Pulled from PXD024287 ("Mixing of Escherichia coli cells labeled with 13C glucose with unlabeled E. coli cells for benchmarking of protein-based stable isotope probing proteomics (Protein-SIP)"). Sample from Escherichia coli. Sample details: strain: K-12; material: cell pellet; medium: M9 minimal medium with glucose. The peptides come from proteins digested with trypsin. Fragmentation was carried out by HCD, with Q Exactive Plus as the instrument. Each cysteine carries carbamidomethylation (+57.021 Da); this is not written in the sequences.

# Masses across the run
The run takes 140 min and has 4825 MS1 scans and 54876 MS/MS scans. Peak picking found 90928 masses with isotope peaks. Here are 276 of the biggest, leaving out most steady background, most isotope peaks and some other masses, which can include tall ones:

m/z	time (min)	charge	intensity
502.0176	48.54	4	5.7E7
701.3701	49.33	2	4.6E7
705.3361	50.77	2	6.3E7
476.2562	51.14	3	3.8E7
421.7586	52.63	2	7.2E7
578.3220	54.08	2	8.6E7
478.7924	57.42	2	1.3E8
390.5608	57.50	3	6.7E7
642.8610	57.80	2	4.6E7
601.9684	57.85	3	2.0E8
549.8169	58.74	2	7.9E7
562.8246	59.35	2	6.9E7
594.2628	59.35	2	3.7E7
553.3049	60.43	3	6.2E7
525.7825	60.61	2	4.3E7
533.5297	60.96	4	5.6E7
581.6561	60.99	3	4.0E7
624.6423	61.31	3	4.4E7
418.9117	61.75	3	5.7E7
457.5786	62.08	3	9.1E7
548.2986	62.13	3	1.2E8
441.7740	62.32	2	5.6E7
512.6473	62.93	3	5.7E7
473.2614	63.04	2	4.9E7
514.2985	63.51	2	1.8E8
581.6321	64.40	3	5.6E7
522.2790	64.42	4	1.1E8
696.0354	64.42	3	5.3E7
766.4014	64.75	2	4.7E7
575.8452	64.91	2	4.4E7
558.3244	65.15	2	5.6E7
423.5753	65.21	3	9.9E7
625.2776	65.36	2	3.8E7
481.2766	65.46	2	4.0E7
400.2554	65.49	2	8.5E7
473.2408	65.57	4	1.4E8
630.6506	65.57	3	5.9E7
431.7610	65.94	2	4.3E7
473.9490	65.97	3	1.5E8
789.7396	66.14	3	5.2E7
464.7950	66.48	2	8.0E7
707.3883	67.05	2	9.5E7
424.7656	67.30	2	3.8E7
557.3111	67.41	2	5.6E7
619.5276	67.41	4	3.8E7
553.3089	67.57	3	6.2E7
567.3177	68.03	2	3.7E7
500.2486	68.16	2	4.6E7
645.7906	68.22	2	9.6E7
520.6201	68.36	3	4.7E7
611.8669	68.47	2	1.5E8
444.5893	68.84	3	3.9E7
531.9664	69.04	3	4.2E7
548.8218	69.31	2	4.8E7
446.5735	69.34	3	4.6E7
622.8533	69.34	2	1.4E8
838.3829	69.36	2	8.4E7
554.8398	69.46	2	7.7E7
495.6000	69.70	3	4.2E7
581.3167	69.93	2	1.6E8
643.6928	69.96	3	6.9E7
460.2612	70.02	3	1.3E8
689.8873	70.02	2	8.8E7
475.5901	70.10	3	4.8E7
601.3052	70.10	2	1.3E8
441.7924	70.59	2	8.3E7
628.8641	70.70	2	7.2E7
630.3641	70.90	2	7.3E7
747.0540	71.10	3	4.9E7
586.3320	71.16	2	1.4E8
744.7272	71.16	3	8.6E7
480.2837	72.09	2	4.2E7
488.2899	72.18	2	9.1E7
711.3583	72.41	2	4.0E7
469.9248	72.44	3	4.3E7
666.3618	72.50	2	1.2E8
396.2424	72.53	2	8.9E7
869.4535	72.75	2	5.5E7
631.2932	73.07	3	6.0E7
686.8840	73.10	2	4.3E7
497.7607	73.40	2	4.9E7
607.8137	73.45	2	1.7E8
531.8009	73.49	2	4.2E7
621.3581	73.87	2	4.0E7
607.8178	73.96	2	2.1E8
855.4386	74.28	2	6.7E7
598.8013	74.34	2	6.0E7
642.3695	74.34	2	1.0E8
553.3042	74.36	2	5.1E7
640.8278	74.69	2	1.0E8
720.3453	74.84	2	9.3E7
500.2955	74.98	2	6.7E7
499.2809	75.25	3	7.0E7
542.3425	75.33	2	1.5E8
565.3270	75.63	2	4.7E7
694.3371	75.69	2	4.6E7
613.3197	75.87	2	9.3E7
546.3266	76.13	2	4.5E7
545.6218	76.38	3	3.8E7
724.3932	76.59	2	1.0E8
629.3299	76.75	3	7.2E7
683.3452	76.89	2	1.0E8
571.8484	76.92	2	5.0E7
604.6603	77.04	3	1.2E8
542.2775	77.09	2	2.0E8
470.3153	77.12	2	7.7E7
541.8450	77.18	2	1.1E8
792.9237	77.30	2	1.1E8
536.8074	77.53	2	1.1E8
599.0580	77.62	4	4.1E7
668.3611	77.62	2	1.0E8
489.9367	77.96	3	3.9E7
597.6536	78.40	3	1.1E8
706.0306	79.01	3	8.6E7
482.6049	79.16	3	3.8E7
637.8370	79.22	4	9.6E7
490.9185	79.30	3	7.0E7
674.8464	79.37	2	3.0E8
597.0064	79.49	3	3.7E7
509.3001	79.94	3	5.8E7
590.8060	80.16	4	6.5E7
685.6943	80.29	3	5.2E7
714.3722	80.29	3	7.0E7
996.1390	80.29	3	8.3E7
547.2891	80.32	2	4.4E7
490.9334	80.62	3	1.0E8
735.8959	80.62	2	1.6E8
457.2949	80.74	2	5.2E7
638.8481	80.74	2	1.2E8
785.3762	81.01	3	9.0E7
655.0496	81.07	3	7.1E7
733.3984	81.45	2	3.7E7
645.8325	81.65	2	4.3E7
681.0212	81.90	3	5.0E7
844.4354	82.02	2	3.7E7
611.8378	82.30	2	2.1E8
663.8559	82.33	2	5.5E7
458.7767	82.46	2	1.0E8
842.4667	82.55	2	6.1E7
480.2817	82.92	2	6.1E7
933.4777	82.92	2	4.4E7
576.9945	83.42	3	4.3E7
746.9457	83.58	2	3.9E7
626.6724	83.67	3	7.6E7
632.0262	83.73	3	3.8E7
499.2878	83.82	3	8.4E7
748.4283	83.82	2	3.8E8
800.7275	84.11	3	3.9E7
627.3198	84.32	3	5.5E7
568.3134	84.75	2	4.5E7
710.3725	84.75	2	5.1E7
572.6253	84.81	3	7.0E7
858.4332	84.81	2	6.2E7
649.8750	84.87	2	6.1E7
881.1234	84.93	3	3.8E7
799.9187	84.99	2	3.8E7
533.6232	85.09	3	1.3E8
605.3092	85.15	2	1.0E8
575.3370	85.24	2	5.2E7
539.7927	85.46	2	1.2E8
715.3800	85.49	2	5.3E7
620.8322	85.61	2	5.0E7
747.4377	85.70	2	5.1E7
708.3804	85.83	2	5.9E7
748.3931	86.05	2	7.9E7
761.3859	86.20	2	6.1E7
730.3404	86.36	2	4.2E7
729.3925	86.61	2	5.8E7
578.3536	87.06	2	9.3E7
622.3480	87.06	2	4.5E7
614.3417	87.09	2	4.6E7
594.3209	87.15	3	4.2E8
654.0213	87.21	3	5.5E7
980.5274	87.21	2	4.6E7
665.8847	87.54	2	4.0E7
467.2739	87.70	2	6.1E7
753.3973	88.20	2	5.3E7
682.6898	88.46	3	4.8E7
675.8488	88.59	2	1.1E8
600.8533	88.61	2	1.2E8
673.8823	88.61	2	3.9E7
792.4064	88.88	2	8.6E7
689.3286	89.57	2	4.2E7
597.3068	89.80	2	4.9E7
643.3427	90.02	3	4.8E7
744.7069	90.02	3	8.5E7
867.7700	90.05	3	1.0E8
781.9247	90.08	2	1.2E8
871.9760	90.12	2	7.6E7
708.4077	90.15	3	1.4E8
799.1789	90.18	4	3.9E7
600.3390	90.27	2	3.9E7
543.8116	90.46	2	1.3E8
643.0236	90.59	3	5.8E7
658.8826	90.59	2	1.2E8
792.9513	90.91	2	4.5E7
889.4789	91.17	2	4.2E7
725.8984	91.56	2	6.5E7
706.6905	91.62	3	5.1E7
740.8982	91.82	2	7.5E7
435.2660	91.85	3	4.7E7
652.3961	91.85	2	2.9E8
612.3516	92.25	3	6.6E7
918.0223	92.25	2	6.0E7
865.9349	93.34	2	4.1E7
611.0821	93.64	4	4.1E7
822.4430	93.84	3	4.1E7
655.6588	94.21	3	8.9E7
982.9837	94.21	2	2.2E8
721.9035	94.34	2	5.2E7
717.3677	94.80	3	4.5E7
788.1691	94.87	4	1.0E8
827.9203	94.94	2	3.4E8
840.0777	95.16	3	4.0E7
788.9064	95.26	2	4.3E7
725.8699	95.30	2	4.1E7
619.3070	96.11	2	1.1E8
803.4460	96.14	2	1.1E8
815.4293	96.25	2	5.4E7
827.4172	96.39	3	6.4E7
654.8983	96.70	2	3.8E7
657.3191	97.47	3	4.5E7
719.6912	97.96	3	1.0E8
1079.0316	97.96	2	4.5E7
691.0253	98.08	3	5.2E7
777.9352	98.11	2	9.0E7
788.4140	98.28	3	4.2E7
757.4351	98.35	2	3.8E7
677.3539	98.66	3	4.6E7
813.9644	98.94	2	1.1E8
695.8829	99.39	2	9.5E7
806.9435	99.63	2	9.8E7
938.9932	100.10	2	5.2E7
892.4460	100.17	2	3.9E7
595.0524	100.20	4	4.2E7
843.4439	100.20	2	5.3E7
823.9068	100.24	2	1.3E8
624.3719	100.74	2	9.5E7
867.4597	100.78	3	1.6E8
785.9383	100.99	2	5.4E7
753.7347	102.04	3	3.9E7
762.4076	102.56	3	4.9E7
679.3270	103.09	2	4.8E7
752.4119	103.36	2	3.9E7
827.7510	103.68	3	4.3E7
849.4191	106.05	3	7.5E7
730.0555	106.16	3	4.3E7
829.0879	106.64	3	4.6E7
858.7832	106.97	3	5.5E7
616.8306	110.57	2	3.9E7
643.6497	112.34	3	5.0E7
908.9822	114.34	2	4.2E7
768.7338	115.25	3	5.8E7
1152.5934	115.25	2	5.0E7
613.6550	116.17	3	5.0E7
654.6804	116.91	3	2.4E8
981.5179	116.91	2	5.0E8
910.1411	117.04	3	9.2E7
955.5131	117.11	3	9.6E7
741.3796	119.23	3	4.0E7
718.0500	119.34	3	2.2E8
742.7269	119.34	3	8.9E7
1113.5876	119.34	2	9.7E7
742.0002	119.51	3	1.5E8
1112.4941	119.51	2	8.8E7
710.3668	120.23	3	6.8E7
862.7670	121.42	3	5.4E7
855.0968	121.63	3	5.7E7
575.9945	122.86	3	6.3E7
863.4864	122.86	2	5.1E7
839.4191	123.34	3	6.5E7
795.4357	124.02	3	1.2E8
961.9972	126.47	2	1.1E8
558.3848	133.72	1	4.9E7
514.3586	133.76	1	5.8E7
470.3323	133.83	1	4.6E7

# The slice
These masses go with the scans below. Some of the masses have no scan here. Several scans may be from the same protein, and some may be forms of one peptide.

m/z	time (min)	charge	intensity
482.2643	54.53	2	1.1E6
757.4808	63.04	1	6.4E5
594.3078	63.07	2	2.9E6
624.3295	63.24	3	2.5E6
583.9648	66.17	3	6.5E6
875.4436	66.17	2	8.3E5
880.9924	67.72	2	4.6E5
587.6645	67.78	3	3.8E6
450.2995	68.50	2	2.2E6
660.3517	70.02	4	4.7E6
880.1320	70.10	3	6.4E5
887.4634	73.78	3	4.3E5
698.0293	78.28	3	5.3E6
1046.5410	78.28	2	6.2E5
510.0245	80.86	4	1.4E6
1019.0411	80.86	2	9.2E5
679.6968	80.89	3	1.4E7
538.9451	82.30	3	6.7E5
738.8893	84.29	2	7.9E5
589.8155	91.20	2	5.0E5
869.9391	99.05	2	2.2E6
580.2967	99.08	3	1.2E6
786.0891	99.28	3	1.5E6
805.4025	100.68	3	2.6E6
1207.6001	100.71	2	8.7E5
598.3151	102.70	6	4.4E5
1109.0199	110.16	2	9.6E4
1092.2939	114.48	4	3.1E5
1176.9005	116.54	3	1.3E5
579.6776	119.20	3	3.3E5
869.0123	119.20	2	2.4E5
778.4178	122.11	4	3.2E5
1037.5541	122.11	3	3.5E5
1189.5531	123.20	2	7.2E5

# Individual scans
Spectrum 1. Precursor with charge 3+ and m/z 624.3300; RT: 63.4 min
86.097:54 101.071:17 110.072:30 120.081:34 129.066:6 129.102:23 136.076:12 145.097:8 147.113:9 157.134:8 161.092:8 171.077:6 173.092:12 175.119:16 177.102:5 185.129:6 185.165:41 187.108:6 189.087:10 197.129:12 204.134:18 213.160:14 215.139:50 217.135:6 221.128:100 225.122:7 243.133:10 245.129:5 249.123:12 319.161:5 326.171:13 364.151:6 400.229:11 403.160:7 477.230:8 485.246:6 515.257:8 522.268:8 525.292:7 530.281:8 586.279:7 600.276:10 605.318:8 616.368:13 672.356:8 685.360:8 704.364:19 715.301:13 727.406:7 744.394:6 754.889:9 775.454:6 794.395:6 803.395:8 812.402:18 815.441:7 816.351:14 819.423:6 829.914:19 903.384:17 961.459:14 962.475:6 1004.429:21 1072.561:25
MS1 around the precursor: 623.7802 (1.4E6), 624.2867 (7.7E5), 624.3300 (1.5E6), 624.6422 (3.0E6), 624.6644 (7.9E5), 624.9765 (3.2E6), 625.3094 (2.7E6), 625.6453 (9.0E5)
Peak labels:
147.113,y1+ +K
616.368,y6+
794.395,y15++
829.914,y16++ +A
213.160,b2+ +VL
129.102,y1-H2O+
185.165,a2+
326.171,int LDP
86.097,immonium L/I
Top candidate: VLAEGNADEKLDPASLTK
Certainty: fairly confident
Source protein: D-alanyl-D-alanine carboxypeptidase DacC (dacC, P08506)
Looks chimeric with: EITSTDDFYR, charge 2, m/z 623.78; its peaks: y1+ 175.119, b2+ 243.133, y4+ 600.276, y5+ 715.301, y6+ 816.351, y7+ 903.384, y8+ 1004.429

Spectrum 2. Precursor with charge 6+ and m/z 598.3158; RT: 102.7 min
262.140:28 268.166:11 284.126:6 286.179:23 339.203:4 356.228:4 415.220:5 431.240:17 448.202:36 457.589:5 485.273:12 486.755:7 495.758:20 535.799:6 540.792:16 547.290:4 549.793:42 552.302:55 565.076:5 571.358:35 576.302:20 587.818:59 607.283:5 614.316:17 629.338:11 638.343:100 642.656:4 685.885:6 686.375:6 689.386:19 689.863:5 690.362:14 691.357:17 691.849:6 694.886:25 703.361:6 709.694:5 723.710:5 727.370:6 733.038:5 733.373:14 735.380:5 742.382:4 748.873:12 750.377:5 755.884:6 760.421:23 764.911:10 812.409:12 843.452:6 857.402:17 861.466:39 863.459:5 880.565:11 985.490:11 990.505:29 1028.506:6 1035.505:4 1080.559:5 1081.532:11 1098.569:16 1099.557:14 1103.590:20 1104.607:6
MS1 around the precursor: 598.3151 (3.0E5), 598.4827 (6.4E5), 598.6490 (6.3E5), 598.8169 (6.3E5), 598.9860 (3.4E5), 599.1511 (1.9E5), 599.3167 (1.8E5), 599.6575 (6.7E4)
Peak labels: no ion series assigned
Top candidate: none found

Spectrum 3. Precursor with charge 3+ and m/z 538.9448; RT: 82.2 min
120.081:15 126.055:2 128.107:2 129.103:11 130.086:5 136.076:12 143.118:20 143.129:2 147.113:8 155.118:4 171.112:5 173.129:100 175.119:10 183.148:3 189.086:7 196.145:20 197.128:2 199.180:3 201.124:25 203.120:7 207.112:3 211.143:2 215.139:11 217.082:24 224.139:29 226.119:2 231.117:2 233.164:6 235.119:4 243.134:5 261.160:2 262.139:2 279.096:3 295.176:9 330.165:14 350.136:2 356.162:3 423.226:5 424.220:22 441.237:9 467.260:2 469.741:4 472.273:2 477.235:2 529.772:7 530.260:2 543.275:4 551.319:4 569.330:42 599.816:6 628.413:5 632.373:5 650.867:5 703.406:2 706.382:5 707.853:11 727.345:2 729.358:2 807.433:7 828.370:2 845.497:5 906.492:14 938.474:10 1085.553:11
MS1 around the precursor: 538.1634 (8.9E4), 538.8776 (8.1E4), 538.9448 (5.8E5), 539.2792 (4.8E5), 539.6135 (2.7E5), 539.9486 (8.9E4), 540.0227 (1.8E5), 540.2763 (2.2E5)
Peak labels:
147.113,y1+ +K
262.139,y2+ +D
472.273,y4+ +PL
569.330,y5+ +P
706.382,y6+ +H
807.433,y7+ +T
938.474,y8+ +M
469.741,y8++
1085.553,y9+ +F
543.275,y9++
599.816,y10++ +L
707.853,y12++ +SE
201.124,b2+ +SL
129.103,y1-H2O+
130.086,y1-NH3+
551.319,y5-H2O+
173.129,a2+
183.148,int PL-CO
189.086,int SE-CO
211.143,int PL
215.139,int EL-CO
217.082,int SE
233.164,int LF-CO
235.119,int HP
243.134,int EL
261.160,int LF
330.165,int LSE
423.226,int PPLD
477.235,int SELF
120.081,immonium F
Top candidate: SLSELFMTHPPLDK
Certainty: confident
Source protein: Protease HtpX (htpX, P65813)

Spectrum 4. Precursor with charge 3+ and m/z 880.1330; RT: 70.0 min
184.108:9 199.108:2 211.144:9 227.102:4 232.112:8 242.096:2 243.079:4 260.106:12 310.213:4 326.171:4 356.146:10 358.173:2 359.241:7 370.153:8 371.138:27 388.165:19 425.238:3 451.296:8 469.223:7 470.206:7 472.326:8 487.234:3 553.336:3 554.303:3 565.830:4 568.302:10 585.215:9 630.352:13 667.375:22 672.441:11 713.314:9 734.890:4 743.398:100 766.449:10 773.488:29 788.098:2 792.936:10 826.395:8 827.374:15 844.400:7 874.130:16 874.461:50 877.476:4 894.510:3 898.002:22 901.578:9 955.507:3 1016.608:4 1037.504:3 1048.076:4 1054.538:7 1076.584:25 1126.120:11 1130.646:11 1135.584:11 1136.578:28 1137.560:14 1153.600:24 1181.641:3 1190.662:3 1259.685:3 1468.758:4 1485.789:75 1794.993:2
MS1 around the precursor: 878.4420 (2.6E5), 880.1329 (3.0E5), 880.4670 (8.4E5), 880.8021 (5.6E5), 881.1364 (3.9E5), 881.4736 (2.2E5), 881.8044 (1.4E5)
Peak labels:
359.241,y3+ +ALR
472.326,y4+ +I
672.441,y6+ +TV
773.488,y7+ +T
901.578,y8+ +K
451.296,y8++
1016.608,y9+ +D
1130.646,y10+ +N
565.830,y10++
1259.685,y11+ +E
630.352,y11++
1485.789,y13+ +PE
743.398,y13++
792.936,y14++ +V
1794.993,y16+ +PL
898.002,y16++
955.507,y17++ +D
1048.076,y19++ +GK
1076.584,y20++ +G
1126.120,y21++ +V
260.106,b2+ +QM
388.165,b3+ +Q
487.234,b4+ +V
844.400,b8+
1054.538,b10+ +PL
1153.600,b11+ +V
1468.758,y13-NH3+
734.890,y13-NH3++
1181.641,y22-NH3++
242.096,b2-H2O+
243.079,b2-NH3+
370.153,b3-H2O+
371.138,b3-NH3+
469.223,b4-H2O+
470.206,b4-NH3+
826.395,b8-H2O+
827.374,b8-NH3+
1037.504,b10-NH3+
1135.584,b11-H2O+
1136.578,b11-NH3+
568.302,b11-H2O++
232.112,a2+
874.130,parent-H2O+++
874.461,parent-NH3+++
199.108,int PE-CO
211.144,int PL
227.102,int PE
310.213,int PLV
326.171,int DPL
356.146,int PEE
358.173,int NDK
425.238,int DPLV
585.215,int PEEND
713.314,int PEENDK
Top candidate: QMQVGGKDPLVPEENDKTTVIALR
Certainty: confident
Source protein: DNA-directed RNA polymerase subunit omega (rpoZ, P0A802)

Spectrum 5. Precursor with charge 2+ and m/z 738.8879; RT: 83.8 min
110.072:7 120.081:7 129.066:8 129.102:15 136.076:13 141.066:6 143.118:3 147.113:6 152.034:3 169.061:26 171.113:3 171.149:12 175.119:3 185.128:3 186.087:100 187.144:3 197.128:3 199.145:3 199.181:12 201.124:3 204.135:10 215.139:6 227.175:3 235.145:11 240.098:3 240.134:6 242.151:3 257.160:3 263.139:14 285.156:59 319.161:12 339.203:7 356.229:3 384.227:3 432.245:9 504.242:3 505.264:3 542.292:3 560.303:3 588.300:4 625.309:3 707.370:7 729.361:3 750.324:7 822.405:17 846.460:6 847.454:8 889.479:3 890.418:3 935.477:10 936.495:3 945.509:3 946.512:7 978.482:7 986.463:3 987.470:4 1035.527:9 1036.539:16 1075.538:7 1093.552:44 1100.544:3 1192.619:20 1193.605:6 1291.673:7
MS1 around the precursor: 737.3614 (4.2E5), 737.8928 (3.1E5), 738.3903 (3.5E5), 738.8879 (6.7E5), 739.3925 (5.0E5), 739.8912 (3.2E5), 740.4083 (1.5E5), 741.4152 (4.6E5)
Peak labels:
147.113,y1+ +K
204.135,y2+ +G
319.161,y3+ +N[Deamidated]
432.245,y4+ +L
560.303,y5+ +Q
707.370,y6+ +F
822.405,y7+ +D
935.477,y8+ +I
1036.539,y9+ +T
1093.552,y10+ +G
1192.619,y11+ +V
1291.673,y12+ +V
186.087,b2+ +GQ
285.156,b3+ +V
384.227,b4+ +V
542.292,b6+ +GT
129.102,y1-H2O+
1075.538,y10-H2O+
588.300,y11-NH3++
169.061,b2-NH3+
257.160,a3+
356.229,a4+
171.149,int VV-CO
187.144,int TI-CO
197.128,int TI-H2O
199.145,int VV
215.139,int TI
242.151,int QL
504.242,int IDFQ
120.081,immonium F
Top candidate: GQVVGTIDFQLN[Deamidated]GK
Certainty: confident
Source protein: D-alanyl-D-alanine carboxypeptidase DacC (dacC, P08506)

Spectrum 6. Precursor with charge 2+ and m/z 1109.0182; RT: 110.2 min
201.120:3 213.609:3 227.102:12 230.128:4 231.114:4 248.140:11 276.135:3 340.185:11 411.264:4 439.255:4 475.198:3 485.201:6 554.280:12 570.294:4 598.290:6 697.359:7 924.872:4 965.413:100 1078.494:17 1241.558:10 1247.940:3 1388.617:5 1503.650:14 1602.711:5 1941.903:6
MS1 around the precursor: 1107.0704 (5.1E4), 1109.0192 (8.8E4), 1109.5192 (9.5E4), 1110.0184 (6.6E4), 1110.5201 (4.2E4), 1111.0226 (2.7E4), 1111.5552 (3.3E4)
Peak labels:
965.413,y8+
1078.494,y9+ +L
1241.558,y10+ +Y
1388.617,y11+ +F
1503.650,y12+ +D
1602.711,y13+ +V
1941.903,y16+ +PEI
276.135,b2+ +QF
485.201,b4-NH3+
598.290,b5-NH3+
697.359,b6-NH3+
248.140,a2+
227.102,int PE
340.185,int PEI
439.255,int PEIV
554.280,int PEIVD
Top candidate: QFPEIVDFYLPPEGCSYR
Certainty: fairly confident
Source protein: 3-octaprenyl-4-hydroxybenzoate carboxy-lyase (ubiD, P58194)

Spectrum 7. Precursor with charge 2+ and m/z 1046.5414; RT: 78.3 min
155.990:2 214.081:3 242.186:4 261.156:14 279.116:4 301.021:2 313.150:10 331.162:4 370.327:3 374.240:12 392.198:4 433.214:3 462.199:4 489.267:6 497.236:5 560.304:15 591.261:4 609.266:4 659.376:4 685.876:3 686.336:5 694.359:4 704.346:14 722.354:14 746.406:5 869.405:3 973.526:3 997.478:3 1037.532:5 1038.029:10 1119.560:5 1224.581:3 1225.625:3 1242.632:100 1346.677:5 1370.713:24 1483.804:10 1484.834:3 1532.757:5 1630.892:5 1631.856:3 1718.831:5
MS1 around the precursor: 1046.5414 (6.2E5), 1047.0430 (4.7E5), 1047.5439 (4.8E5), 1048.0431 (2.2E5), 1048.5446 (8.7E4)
Peak labels:
261.156,y2+ +NK
374.240,y3+ +L
489.267,y4+ +D
560.304,y5+ +A
659.376,y6+ +V
746.406,y7+ +S
973.526,y9+ +QV
1242.632,y12+ +PGD
1370.713,y13+ +K
685.876,y13++
1483.804,y14+ +L
1630.892,y15+ +F
331.162,b4+
462.199,b5+ +M
609.266,b6+ +F
722.354,b7+ +L
1119.560,b11+
1346.677,b13+ +QV
1532.757,b15+ +SV
1718.831,b17+ +AD
1225.625,y12-NH3+
214.081,b3-H2O+
313.150,b4-H2O+
591.261,b6-H2O+
704.346,b7-H2O+
694.359,a7+
1037.532,parent-H2O++
1038.029,parent-NH3++
242.186,int LK
279.116,int MF
392.198,int MFL
497.236,int PGDQV
Top candidate: GSSVMFLKPGDQVSVADLNK
Certainty: confident
Source protein: D-alanyl-D-alanine carboxypeptidase DacC (dacC, P08506)

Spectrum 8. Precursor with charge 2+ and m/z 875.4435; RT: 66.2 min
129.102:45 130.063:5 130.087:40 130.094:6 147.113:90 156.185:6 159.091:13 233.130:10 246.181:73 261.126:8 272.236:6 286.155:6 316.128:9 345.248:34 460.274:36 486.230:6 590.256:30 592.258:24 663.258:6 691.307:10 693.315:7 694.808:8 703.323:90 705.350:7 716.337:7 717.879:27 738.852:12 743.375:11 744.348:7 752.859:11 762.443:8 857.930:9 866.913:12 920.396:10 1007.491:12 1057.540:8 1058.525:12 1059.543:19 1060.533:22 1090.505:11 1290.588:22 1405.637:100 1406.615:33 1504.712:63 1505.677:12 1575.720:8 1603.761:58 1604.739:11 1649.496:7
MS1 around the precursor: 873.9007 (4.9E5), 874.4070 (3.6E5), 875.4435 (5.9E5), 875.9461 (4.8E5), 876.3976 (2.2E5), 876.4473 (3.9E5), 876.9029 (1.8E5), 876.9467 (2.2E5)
Peak labels:
147.113,y1+ +K
246.181,y2+ +V
345.248,y3+ +V
460.274,y4+ +D
1007.491,y9+
717.879,y13++
316.128,b2+ +WE
486.230,b4+ +GI
743.375,b6+ +TR
1090.505,b9+ +PYS
1290.588,b11+ +AE
1405.637,b12+ +D
703.323,b12++
1504.712,b13+ +V
752.859,b13++
1603.761,b14+ +V
129.102,y1-H2O+
130.087,y1-NH3+
694.808,b12-NH3++
744.348,b13-NH3++
866.913,parent-NH3++
663.258,int PYSAED
159.091,immonium W
Top candidate: WEGITRPYSAEDVVK
Certainty: confident
Source protein: Isocitrate lyase (aceA, P0A9G6)

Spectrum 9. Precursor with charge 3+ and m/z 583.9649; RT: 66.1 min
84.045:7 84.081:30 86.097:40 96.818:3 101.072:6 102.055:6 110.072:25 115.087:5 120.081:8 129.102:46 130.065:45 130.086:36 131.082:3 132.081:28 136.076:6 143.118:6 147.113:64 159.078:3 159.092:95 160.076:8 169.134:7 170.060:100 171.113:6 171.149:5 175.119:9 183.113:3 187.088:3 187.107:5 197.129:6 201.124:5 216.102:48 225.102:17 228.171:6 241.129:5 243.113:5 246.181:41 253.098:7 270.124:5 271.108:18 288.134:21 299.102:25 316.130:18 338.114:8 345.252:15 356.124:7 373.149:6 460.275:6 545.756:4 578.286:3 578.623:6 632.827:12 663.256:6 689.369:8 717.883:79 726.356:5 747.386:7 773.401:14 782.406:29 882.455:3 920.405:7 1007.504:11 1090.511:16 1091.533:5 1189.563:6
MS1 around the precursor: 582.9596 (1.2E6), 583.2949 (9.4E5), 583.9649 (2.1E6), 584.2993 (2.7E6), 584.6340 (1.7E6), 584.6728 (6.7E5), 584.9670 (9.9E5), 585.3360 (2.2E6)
Same neutral mass as scan 8, at another charge and at about the same time. Recurring here: that scan's b2+, y1+, y2+, y3+, y4+, y9+ and y13++.
Peak labels:
147.113,y1+ +K
246.181,y2+ +V
345.252,y3+ +V
460.275,y4+ +D
747.386,y7+ +SAE
1007.504,y9+ +PY
632.827,y11++ +TR
689.369,y12++ +I
717.883,y13++ +G
782.406,y14++ +E
316.130,b2+ +WE
373.149,b3+ +G
129.102,y1-H2O+
130.086,y1-NH3+
228.171,y2-H2O+
773.401,y14-H2O++
726.356,b6-NH3+
288.134,a2+
578.286,parent-NH3+++
143.118,int GI-CO
171.113,int GI
84.045,immonium E-H2O
84.081,immonium K-NH3
86.097,immonium L/I
102.055,immonium E
136.076,immonium Y
159.092,immonium W
578.623,parent-NH3+++ iso1
Top candidate: WEGITRPYSAEDVVK
Certainty: confident
Source protein: Isocitrate lyase (aceA, P0A9G6)

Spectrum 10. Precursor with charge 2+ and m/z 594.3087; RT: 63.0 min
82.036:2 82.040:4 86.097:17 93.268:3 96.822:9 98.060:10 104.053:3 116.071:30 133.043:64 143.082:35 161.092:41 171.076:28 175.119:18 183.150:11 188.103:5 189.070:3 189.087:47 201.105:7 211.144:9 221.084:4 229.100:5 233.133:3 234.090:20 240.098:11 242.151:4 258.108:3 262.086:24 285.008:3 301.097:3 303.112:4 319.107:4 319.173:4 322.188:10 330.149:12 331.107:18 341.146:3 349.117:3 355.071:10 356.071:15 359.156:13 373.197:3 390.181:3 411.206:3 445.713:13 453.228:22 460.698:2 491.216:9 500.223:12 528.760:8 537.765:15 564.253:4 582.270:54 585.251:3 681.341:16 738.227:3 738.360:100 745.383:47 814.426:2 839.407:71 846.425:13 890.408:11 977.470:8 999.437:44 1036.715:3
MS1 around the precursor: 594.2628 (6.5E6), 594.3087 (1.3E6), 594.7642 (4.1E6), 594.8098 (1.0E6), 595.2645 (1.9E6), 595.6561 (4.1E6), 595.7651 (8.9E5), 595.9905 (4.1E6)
Peak labels:
175.119,y1+ +R
319.173,y3+ +SG
745.383,y7+
373.197,y7++
846.425,y8+ +T
977.470,y9+ +M
537.765,y10++ +P
211.144,b2+ +LP
528.760,y10-H2O++
183.150,a2+
86.097,immonium L/I
104.053,immonium M
Top candidate: LPMTPITDSGR
Certainty: confident
Source protein: 4-hydroxy-tetrahydrodipicolinate synthase (dapA, P63944)
Looks chimeric with: STCTGVEMFR, charge 2, m/z 594.26; its peaks: b2+ 189.087, y2+ 322.188, b3+ 349.117, y3+ 453.228, y4+ 582.270, y5+ 681.341, y6+ 738.360, y7+ 839.407, y8+ 999.437

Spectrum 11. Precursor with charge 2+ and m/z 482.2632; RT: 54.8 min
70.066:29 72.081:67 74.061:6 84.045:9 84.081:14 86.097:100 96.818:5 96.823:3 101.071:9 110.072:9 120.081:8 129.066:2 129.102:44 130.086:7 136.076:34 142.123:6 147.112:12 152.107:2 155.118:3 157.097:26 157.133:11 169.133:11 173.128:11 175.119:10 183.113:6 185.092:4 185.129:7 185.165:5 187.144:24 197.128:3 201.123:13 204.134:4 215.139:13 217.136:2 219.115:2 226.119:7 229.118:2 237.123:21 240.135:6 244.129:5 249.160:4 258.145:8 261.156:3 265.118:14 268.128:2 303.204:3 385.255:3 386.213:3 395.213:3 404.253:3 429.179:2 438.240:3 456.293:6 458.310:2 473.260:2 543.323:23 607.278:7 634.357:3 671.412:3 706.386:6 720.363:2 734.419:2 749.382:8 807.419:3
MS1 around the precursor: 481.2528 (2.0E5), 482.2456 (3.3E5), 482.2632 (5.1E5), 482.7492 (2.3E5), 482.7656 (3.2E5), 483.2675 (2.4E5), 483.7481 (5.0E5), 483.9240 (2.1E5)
Peak labels:
147.112,y1+ +K
204.134,y2+ +G
303.204,y3+ +V
404.253,y4+ +T
634.357,y6+ +MV
749.382,y7+ +D
215.139,b2+ +LT
129.102,y1-H2O+
130.086,y1-NH3+
197.128,b2-H2O+
187.144,a2+
473.260,parent-H2O++
240.135,int TVG-H2O
258.145,int TVG
72.081,immonium V
74.061,immonium T
84.081,immonium K-NH3
86.097,immonium L/I
Top candidate: LTDMVTVGK
Certainty: confident
Source protein: D-alanyl-D-alanine carboxypeptidase DacC (dacC, P08506)

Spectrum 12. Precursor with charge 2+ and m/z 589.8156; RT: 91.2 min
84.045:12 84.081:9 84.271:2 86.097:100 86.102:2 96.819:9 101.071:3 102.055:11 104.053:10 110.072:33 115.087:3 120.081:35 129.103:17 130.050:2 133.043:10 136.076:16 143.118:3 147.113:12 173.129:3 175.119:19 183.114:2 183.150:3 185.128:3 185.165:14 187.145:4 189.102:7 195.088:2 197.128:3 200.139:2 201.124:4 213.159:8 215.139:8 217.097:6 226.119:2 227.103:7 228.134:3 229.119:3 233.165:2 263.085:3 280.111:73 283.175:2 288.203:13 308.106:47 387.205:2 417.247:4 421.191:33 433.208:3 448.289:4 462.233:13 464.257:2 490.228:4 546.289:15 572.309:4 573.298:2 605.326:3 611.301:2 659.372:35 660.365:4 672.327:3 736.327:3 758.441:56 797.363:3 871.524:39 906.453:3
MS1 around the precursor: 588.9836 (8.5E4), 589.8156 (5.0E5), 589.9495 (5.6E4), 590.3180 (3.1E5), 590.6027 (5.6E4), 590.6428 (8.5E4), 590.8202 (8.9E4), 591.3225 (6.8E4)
Peak labels:
175.119,y1+ +R
288.203,y2+ +L
417.247,y3+ +E
546.289,y4+ +E
659.372,y5+ +L
758.441,y6+ +V
871.524,y7+ +I
308.106,b2+ +CF
421.191,b3+ +I
133.043,a1+
280.111,a2+
185.165,int IV-CO
213.159,int IV
84.045,immonium E-H2O
86.097,immonium L/I
102.055,immonium E
120.081,immonium F
Top candidate: CFIVLEELR
Certainty: confident
Source protein: Uncharacterized protein YjcZ (yjcZ, P39267)

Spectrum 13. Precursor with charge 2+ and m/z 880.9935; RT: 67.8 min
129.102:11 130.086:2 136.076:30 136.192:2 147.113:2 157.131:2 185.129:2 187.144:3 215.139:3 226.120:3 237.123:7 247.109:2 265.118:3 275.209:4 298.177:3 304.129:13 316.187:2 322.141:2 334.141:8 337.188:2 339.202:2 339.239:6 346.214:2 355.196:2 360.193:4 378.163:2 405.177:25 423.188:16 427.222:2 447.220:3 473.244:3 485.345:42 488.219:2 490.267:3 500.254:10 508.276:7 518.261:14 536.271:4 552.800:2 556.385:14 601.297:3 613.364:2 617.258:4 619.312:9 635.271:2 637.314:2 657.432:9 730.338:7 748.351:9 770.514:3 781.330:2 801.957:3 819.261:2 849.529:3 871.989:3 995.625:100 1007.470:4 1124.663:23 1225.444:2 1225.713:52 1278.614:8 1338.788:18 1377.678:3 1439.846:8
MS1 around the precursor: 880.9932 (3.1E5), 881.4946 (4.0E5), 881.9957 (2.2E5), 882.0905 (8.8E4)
Peak labels:
147.113,y1+ +K
275.209,y2+ +K
485.345,y4+ +PL
556.385,y5+ +A
657.432,y6+ +T
770.514,y7+ +L
995.625,y9+ +PQ
1124.663,y10+ +E
1225.713,y11+ +T
613.364,y11++
1338.788,y12+ +L
1439.846,y13+ +T
801.957,y14++ +Y
322.141,b3+ +ASY
423.188,b4+ +T
536.271,b5+ +L
637.314,b6+ +T
129.102,y1-H2O+
130.086,y1-NH3+
304.129,b3-H2O+
405.177,b4-H2O+
518.261,b5-H2O+
619.312,b6-H2O+
748.351,b7-H2O+
508.276,a5+
871.989,parent-H2O++
187.144,int TL-CO
215.139,int TL
226.120,int PQ
237.123,int YT-CO
247.109,int YT-H2O
265.118,int YT
298.177,int TLT-H2O
316.187,int TLT
339.202,int PQL
339.239,int PLK
136.076,immonium Y
Top candidate: ASYTLTEPQLTAPLKK
Certainty: confident
Source protein: D-alanyl-D-alanine carboxypeptidase DacC (dacC, P08506)

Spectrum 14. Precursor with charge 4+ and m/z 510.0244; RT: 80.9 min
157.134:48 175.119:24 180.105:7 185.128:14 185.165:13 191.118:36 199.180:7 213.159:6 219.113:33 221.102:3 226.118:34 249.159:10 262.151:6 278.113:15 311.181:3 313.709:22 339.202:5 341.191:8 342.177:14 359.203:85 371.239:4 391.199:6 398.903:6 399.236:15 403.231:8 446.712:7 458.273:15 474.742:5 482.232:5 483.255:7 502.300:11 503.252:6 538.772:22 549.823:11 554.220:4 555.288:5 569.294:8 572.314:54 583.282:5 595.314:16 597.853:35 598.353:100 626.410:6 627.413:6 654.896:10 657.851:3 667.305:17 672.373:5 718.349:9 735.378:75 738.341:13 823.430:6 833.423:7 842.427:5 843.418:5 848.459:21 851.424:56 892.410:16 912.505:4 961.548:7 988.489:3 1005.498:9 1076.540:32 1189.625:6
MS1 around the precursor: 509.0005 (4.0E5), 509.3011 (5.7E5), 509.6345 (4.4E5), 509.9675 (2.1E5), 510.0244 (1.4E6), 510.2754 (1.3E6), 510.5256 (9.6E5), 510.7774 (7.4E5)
Peak labels:
175.119,y1+ +R
262.151,y2+ +S
359.203,y3+ +P
180.105,y3++
458.273,y4+ +V
572.314,y5+ +N
735.378,y6+ +Y
848.459,y7+ +L
961.548,y8+ +I
185.128,b2+ +AI
738.341,b7+
851.424,b8+ +L
474.742,b9++ +P
1076.540,b10+ +Q
538.772,b10++
1189.625,b11+ +I
595.314,b11++
341.191,y3-H2O+
342.177,y3-NH3+
555.288,y5-NH3+
718.349,y6-NH3+
833.423,b8-H2O+
157.134,a2+
823.430,a8+
226.118,int PQ
278.113,int YN
339.202,int LPQ
391.199,int LYN
Top candidate: AIAEHTDLPQILYNVPSR
Certainty: confident
Source protein: 4-hydroxy-tetrahydrodipicolinate synthase (dapA, P63944)

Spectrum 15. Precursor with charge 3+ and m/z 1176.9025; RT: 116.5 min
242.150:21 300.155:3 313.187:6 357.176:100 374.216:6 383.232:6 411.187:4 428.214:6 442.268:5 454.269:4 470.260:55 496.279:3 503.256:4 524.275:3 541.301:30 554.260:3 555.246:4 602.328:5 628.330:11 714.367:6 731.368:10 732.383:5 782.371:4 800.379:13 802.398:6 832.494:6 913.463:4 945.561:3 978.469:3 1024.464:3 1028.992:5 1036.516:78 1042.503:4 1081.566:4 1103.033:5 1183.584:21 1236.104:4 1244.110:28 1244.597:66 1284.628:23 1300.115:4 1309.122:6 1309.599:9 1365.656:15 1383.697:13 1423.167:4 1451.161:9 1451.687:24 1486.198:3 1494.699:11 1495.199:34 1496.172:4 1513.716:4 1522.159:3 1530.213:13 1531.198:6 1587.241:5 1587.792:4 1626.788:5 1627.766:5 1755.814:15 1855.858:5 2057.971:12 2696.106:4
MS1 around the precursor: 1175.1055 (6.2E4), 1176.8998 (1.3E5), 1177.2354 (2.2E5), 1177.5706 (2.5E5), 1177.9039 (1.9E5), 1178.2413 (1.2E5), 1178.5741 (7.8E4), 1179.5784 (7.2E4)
Peak labels:
374.216,y3+ +QAR
503.256,y4+ +E
602.328,y5+ +V
731.368,y6+ +E
802.398,y7+ +A
1036.516,y9+ +PH
1183.584,y10+ +F
1284.628,y11+ +T
1383.697,y12+ +V
1626.788,y14+ +NE
1755.814,y15+ +E
978.469,y17++ +TV
1028.992,y18++ +T
1244.110,y21++ +PWF
1494.699,y26++
1530.213,y27++ +A
357.176,b3+ +DIQ
470.260,b4+ +L
541.301,b5+ +A
628.330,b6+ +S
800.379,b8+ +GD
913.463,b9+ +L
1042.503,b10+ +E
1513.716,b27++
1300.115,y22-NH3++
1486.198,y26-NH3++
524.275,b5-NH3+
782.371,b8-H2O+
442.268,a4+
242.150,int IQ
300.155,int AEV
313.187,int QLA
428.214,int VEQA
1495.199,y26++ iso1
Top candidate: DIQLASGDLEPWFTTVENEVTFPHAEVEQAR
Certainty: confident
Source protein: Putative acetolactate synthase isozyme 2 large subunit (ilvG, P0DP89)

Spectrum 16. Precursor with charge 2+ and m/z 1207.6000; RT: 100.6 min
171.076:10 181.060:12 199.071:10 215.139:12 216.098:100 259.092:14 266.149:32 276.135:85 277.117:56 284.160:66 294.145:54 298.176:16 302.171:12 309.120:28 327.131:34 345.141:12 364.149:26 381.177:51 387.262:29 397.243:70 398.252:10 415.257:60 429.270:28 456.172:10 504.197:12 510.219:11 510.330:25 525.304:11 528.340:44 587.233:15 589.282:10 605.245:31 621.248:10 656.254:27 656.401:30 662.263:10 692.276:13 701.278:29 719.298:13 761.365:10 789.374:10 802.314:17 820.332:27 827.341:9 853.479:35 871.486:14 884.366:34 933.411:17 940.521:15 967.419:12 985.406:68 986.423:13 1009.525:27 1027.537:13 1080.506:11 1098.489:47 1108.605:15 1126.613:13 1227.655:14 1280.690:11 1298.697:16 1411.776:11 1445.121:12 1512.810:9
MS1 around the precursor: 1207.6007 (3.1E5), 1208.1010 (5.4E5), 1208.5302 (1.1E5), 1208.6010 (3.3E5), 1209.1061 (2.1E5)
Peak labels:
294.145,y2+ +QF
381.177,y3+ +S
510.219,y4+ +E
827.341,y7+ +STE
884.366,y8+ +G
985.406,y9+ +T
1098.489,y10+ +L
302.171,b3+ +VTT
415.257,b4+ +I
528.340,b5+ +I
656.401,b6+ +Q
871.486,b9+ +GGT
276.135,y2-H2O+
277.117,y2-NH3+
364.149,y3-NH3+
621.248,y5-H2O+
284.160,b3-H2O+
397.243,b4-H2O+
510.330,b5-H2O+
853.479,b9-H2O+
940.521,b10-H2O+
1027.537,b11-H2O+
1126.613,b12-H2O+
1227.655,b13-H2O+
1298.697,b14-H2O+
1411.776,b15-H2O+
1512.810,b16-H2O+
387.262,a4+
215.139,int TI
216.098,int SQ
259.092,int EE
327.131,int ESQ-H2O
345.141,int ESQ
429.270,int TTII
Top candidate: VTTIIQGGTSSVTALTGSTEESQF
Certainty: confident
Source protein: Isocitrate lyase (aceA, P0A9G6)

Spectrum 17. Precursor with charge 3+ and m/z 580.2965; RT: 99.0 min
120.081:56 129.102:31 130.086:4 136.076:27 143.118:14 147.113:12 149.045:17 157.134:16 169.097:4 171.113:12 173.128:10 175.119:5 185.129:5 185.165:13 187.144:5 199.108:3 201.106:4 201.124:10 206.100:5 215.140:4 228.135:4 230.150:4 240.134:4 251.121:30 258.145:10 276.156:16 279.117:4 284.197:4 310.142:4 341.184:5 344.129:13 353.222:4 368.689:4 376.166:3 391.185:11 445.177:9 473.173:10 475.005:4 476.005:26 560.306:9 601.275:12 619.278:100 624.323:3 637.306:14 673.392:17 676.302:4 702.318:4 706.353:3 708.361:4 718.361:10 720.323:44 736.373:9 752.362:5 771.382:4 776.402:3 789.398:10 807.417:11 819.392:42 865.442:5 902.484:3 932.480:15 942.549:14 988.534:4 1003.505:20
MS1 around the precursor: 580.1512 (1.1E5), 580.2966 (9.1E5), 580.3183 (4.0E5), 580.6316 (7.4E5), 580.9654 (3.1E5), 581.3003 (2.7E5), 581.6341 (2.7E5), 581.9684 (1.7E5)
Peak labels:
147.113,y1+ +K
276.156,y2+ +E
391.185,y3+ +D
619.278,y5+ +PM
310.142,y5++
720.323,y6+ +T
819.392,y7+ +V
932.480,y8+ +I
1003.505,y9+ +A
279.117,b2+ +MF
637.306,b6+
736.373,b7+ +V
807.417,b8+ +A
129.102,y1-H2O+
130.086,y1-NH3+
258.145,y2-H2O+
601.275,y5-H2O+
702.318,y6-H2O+
718.361,b7-H2O+
789.398,b8-H2O+
902.484,b9-H2O+
251.121,a2+
143.118,int VA-CO
157.134,int AI-CO
171.113,int VA
173.128,int SI-CO
185.129,int AI
199.108,int TP
201.124,int SI
284.197,int IVA
344.129,int PMD
445.177,int TPMD
473.173,int PMDE
120.081,immonium F
Top candidate: MFTGSIVAIVTPMDEK
Certainty: confident
Source protein: 4-hydroxy-tetrahydrodipicolinate synthase (dapA, P63944)

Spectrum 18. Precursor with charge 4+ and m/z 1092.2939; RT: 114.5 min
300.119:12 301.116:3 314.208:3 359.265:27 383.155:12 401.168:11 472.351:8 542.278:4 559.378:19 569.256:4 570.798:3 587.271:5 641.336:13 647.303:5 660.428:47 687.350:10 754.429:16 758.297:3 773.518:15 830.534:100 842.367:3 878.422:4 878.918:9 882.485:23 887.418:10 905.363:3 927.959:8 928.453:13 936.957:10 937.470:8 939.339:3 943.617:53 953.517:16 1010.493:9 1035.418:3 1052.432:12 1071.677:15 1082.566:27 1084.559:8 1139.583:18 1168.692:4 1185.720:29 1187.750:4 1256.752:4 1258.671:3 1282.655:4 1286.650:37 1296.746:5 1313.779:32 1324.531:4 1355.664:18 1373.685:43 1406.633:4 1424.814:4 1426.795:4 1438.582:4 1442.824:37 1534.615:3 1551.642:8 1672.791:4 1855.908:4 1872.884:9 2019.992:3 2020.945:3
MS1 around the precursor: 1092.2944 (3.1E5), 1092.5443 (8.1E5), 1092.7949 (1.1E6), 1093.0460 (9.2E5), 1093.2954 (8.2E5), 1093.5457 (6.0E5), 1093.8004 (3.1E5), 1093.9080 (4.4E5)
Peak labels:
359.265,y3+ +LVK
472.351,y4+ +I
559.378,y5+ +S
660.428,y6+ +T
773.518,y7+ +I
830.534,y8+ +G
943.617,y9+ +L
1071.677,y10+ +Q
1185.720,y11+ +N
1256.752,y12+ +A
1313.779,y13+ +G
1442.824,y14+ +E
542.278,b4+
641.336,b5+ +V
754.429,b6+ +L
882.485,b7+ +Q
953.517,b8+ +A
1082.566,b9+ +E
1139.583,b10+ +G
1286.650,b11+ +F
1373.685,b12+ +S
687.350,b12++
1672.791,b15+ +PSD
887.418,b16++ +T
1872.884,b17+ +V
936.957,b17++
2019.992,b18+ +F
1010.493,b18++
1168.692,y11-NH3+
1296.746,y13-NH3+
1424.814,y14-H2O+
1355.664,b12-H2O+
878.422,b16-H2O++
878.918,b16-NH3++
1855.908,b17-NH3+
927.959,b17-H2O++
928.453,b17-NH3++
300.119,int PSD
301.116,int DNA
314.208,int SIL
401.168,int PSDT
647.303,int PSDTVF
Top candidate: IYQHVLQAEGFSPSDTVFFDDNADNIEGANQLGITSILVK
Certainty: confident
Source protein: Alpha-D-glucose 1-phosphate phosphatase YihX (yihX, P0A8Y3)

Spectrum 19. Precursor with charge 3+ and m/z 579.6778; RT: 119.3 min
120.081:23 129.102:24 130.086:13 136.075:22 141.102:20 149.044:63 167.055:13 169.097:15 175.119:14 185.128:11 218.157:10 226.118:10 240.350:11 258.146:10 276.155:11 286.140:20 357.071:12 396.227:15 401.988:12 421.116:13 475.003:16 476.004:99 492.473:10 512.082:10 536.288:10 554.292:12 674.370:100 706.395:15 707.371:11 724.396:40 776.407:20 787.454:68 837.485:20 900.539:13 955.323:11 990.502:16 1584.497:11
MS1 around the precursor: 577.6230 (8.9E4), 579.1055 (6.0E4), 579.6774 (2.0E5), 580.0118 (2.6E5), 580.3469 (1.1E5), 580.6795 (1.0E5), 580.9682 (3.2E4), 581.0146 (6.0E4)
Peak labels:
276.155,y2+ +EK
674.370,y6+
787.454,y7+ +L
900.539,y8+ +L
258.146,b3+ +LGS
554.292,b6+ +PQA
724.396,b8+ +VA
837.485,b9+ +L
129.102,y1-H2O+
130.086,y1-NH3+
707.371,b8-NH3+
286.140,int LGD
Top candidate: LGSPQAVALLLGDLLEK
Certainty: fairly confident
Source protein: Uncharacterized protein YjcZ (yjcZ, P39267)

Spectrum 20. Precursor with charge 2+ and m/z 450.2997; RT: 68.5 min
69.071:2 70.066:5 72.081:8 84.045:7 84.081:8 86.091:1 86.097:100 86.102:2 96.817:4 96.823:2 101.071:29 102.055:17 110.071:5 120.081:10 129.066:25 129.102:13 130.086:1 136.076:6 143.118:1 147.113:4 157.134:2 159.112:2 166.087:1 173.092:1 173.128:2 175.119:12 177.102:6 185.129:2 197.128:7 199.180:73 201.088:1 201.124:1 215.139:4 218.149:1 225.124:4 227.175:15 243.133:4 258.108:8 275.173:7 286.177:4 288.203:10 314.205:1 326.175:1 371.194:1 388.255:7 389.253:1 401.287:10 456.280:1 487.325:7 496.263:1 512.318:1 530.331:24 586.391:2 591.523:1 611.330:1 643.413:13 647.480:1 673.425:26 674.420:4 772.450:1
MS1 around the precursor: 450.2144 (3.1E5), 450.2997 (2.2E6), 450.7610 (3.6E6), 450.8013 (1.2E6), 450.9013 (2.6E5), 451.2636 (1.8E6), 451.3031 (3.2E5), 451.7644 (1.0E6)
Peak labels:
147.113,y1+ +K
218.149,y2+ +A
275.173,y3+ +G
388.255,y4+ +L
487.325,y5+ +V
586.391,y6+ +V
673.425,y7+ +S
227.175,b2+ +LI
314.205,b3+ +S
129.102,y1-H2O+
130.086,y1-NH3+
201.124,y2-NH3+
199.180,a2+
286.177,int SVV
72.081,immonium V
84.081,immonium K-NH3
86.097,immonium L/I
Top candidate: LISVVLGAK
Certainty: confident
Source protein: D-alanyl-D-alanine carboxypeptidase DacC (dacC, P08506)
Looks chimeric with: GAELELLR, charge 2, m/z 450.76; its peaks: b2+ 129.066, y1+ 175.119, b3+ 258.108, y2+ 288.203, b4+ 371.194, y3+ 401.287, y4+ 530.331, y5+ 643.413

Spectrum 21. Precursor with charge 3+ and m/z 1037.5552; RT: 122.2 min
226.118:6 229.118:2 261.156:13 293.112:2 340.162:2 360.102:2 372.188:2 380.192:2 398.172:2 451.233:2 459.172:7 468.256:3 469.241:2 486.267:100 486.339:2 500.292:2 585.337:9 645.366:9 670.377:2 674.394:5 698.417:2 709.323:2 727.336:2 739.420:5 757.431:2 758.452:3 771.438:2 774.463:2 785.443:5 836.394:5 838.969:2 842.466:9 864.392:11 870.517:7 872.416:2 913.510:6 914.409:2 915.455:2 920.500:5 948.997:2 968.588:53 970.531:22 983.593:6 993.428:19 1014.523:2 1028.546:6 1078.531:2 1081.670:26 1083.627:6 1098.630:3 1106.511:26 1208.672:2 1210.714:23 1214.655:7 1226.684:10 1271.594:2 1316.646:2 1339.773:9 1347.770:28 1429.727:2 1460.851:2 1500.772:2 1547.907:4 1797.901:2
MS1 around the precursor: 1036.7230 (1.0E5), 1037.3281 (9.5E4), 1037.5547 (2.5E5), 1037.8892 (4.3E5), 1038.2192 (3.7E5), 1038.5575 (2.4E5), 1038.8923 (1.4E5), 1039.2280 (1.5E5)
Peak labels:
261.156,y2+ +NK
486.267,y4+ +PQ
585.337,y5+ +V
698.417,y6+ +L
785.443,y7+ +S
842.466,y8+ +G
913.510,y9+ +A
970.531,y10+ +G
1083.627,y11+ +I
1214.655,y12+ +M
500.292,b5+
757.431,b8+ +GSI
870.517,b9+ +L
983.593,b10+ +L
1098.630,b11+ +D
1226.684,b13+ +GA
1339.773,b14+ +I
1797.901,b18+
372.188,y3-NH3+
468.256,y4-H2O+
469.241,y4-NH3+
739.420,b8-H2O+
1208.672,b13-H2O+
226.118,int PQ
229.118,int LD
340.162,int PQN
360.102,int EDD
459.172,int VEDD
Top candidate: VLVGMGSILLDGAIVEDDVMIGAGSLVPQNK
Certainty: confident
Source protein: Protein YrdA (yrdA, P0A9W9)

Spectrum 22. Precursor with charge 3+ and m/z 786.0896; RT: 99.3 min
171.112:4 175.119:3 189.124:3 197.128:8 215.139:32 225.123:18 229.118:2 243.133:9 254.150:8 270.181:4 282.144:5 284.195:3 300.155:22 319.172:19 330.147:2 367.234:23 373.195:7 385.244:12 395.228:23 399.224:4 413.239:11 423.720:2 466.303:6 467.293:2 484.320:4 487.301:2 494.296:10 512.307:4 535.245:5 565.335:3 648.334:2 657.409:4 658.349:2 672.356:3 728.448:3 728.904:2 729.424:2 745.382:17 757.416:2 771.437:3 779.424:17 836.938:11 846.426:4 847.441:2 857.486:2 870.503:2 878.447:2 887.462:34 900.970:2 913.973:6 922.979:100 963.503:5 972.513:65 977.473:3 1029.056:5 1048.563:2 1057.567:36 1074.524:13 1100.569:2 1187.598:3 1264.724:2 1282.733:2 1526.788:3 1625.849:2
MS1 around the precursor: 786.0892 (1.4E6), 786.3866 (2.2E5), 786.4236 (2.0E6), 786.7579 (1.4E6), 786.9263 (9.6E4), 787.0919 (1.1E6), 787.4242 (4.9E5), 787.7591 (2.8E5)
Relative to scan 10, the neutral mass is about 1168.64 Da heavier. Shared peaks include that scan's y1+, y3+, y7+, y7++, y8+ and y9+.
Peak labels:
175.119,y1+ +R
319.172,y3+ +SG
535.245,y5+ +TD
648.334,y6+ +I
745.382,y7+ +P
373.195,y7++
846.426,y8+ +T
423.720,y8++
977.473,y9+ +M
1074.524,y10+ +P
1187.598,y11+ +L
672.356,y12++ +R
728.904,y13++ +L
779.424,y14++ +T
836.938,y15++ +D
887.462,y16++ +T
922.979,y17++ +A
972.513,y18++ +V
1029.056,y19++ +L
1057.567,y20++ +G
243.133,b2+ +EL
300.155,b3+ +G
413.239,b4+ +L
512.307,b5+ +V
1282.733,b12+
913.973,y17-H2O++
963.503,y18-H2O++
1048.563,y20-H2O++
225.123,b2-H2O+
282.144,b3-H2O+
395.228,b4-H2O+
494.296,b5-H2O+
565.335,b6-H2O+
1264.724,b12-H2O+
215.139,a2+
385.244,a4+
171.112,int LG
270.181,int GLV
284.195,int LGL
330.147,int PMT
Top candidate: ELGLVATDTLRLPMTPITDSGR
Certainty: confident
Source protein: 4-hydroxy-tetrahydrodipicolinate synthase (dapA, P63944)

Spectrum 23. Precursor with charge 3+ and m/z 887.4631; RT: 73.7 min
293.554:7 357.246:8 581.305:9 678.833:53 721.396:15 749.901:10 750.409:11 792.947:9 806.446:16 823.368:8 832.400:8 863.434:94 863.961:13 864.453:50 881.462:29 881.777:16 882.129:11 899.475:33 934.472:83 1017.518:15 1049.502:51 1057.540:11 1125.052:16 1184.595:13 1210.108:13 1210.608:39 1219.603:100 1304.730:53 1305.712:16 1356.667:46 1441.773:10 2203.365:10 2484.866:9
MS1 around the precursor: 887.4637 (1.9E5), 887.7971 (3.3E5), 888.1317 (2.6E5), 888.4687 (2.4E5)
Peak labels:
581.305,y5+
863.434,y8+ +PGQ
934.472,y9+ +A
1049.502,y10+ +D
1219.603,y12+ +GL
1356.667,y13+ +H
678.833,y13++
1017.518,y19++
1125.052,y21++ +TN
1210.108,y23++ +GL
1304.730,b12+
1441.773,b13+ +H
721.396,b13++
749.901,b14++ +G
806.446,b15++ +L
863.961,b16++ +D
899.475,b17++ +A
881.462,parent-H2O+++
881.777,parent-NH3+++
Top candidate: KLGLTNTTFQTVHGLDAPGQFSTAR
Certainty: fairly confident
Source protein: D-alanyl-D-alanine carboxypeptidase DacC (dacC, P08506)

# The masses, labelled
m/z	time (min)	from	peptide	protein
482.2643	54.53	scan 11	LTDMVTVGK	dacC
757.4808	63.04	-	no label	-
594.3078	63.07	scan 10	LPMTPITDSGR	dapA
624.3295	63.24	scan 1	VLAEGNADEKLDPASLTK	dacC
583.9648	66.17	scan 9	WEGITRPYSAEDVVK	aceA
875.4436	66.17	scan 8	WEGITRPYSAEDVVK	aceA
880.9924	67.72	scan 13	ASYTLTEPQLTAPLKK	dacC
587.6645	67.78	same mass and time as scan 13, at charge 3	ASYTLTEPQLTAPLKK	dacC
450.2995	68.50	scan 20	LISVVLGAK	dacC
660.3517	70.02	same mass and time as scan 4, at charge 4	QMQVGGKDPLVPEENDKTTVIALR	rpoZ
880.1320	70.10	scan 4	QMQVGGKDPLVPEENDKTTVIALR	rpoZ
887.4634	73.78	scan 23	KLGLTNTTFQTVHGLDAPGQFSTAR	dacC
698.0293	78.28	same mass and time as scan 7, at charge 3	GSSVMFLKPGDQVSVADLNK	dacC
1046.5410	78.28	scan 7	GSSVMFLKPGDQVSVADLNK	dacC
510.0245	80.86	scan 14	AIAEHTDLPQILYNVPSR	dapA
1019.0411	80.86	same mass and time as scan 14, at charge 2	AIAEHTDLPQILYNVPSR	dapA
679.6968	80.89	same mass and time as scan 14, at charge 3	AIAEHTDLPQILYNVPSR	dapA
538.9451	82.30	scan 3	SLSELFMTHPPLDK	htpX
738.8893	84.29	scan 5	GQVVGTIDFQLN[Deamidated]GK	dacC
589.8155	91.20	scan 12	CFIVLEELR	yjcZ
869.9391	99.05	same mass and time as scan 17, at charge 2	MFTGSIVAIVTPMDEK	dapA
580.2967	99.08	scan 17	MFTGSIVAIVTPMDEK	dapA
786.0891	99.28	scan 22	ELGLVATDTLRLPMTPITDSGR	dapA
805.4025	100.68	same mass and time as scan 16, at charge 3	VTTIIQGGTSSVTALTGSTEESQF	aceA
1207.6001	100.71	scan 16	VTTIIQGGTSSVTALTGSTEESQF	aceA
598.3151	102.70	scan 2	no label	-
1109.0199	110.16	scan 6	QFPEIVDFYLPPEGCSYR	ubiD
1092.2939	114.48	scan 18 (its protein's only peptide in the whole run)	IYQHVLQAEGFSPSDTVFFDDNADNIEGANQLGITSILVK	yihX (rests on one peptide)
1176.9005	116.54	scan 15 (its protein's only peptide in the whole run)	DIQLASGDLEPWFTTVENEVTFPHAEVEQAR	ilvG (rests on one peptide)
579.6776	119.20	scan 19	LGSPQAVALLLGDLLEK	yjcZ
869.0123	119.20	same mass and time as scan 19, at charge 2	LGSPQAVALLLGDLLEK	yjcZ
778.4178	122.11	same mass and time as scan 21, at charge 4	VLVGMGSILLDGAIVEDDVMIGAGSLVPQNK	yrdA
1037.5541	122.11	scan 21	VLVGMGSILLDGAIVEDDVMIGAGSLVPQNK	yrdA
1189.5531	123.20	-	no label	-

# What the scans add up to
- Scans 1, 5, 7, 11, 13, 20 and 23: 7 peptides of D-alanyl-D-alanine carboxypeptidase DacC (dacC, P08506). These scans cover residues 52-69, 87-95, 107-126, 161-185, 257-265 and 332-361 of its 400 residues.
- Scans 8, 9 and 16: 2 peptides of Isocitrate lyase (aceA, P0A9G6). These scans cover residues 20-34 and 411-434 of its 434 residues.
- Scans 10, 14, 17 and 22: 4 peptides of 4-hydroxy-tetrahydrodipicolinate synthase (dapA, P63944). These scans cover residues 1-16, 121-138 and 258-279 of its 292 residues.
- Scans 12 and 19: 2 peptides of Uncharacterized protein YjcZ (yjcZ, P39267). These scans cover residues 168-176 and 186-202 of its 292 residues.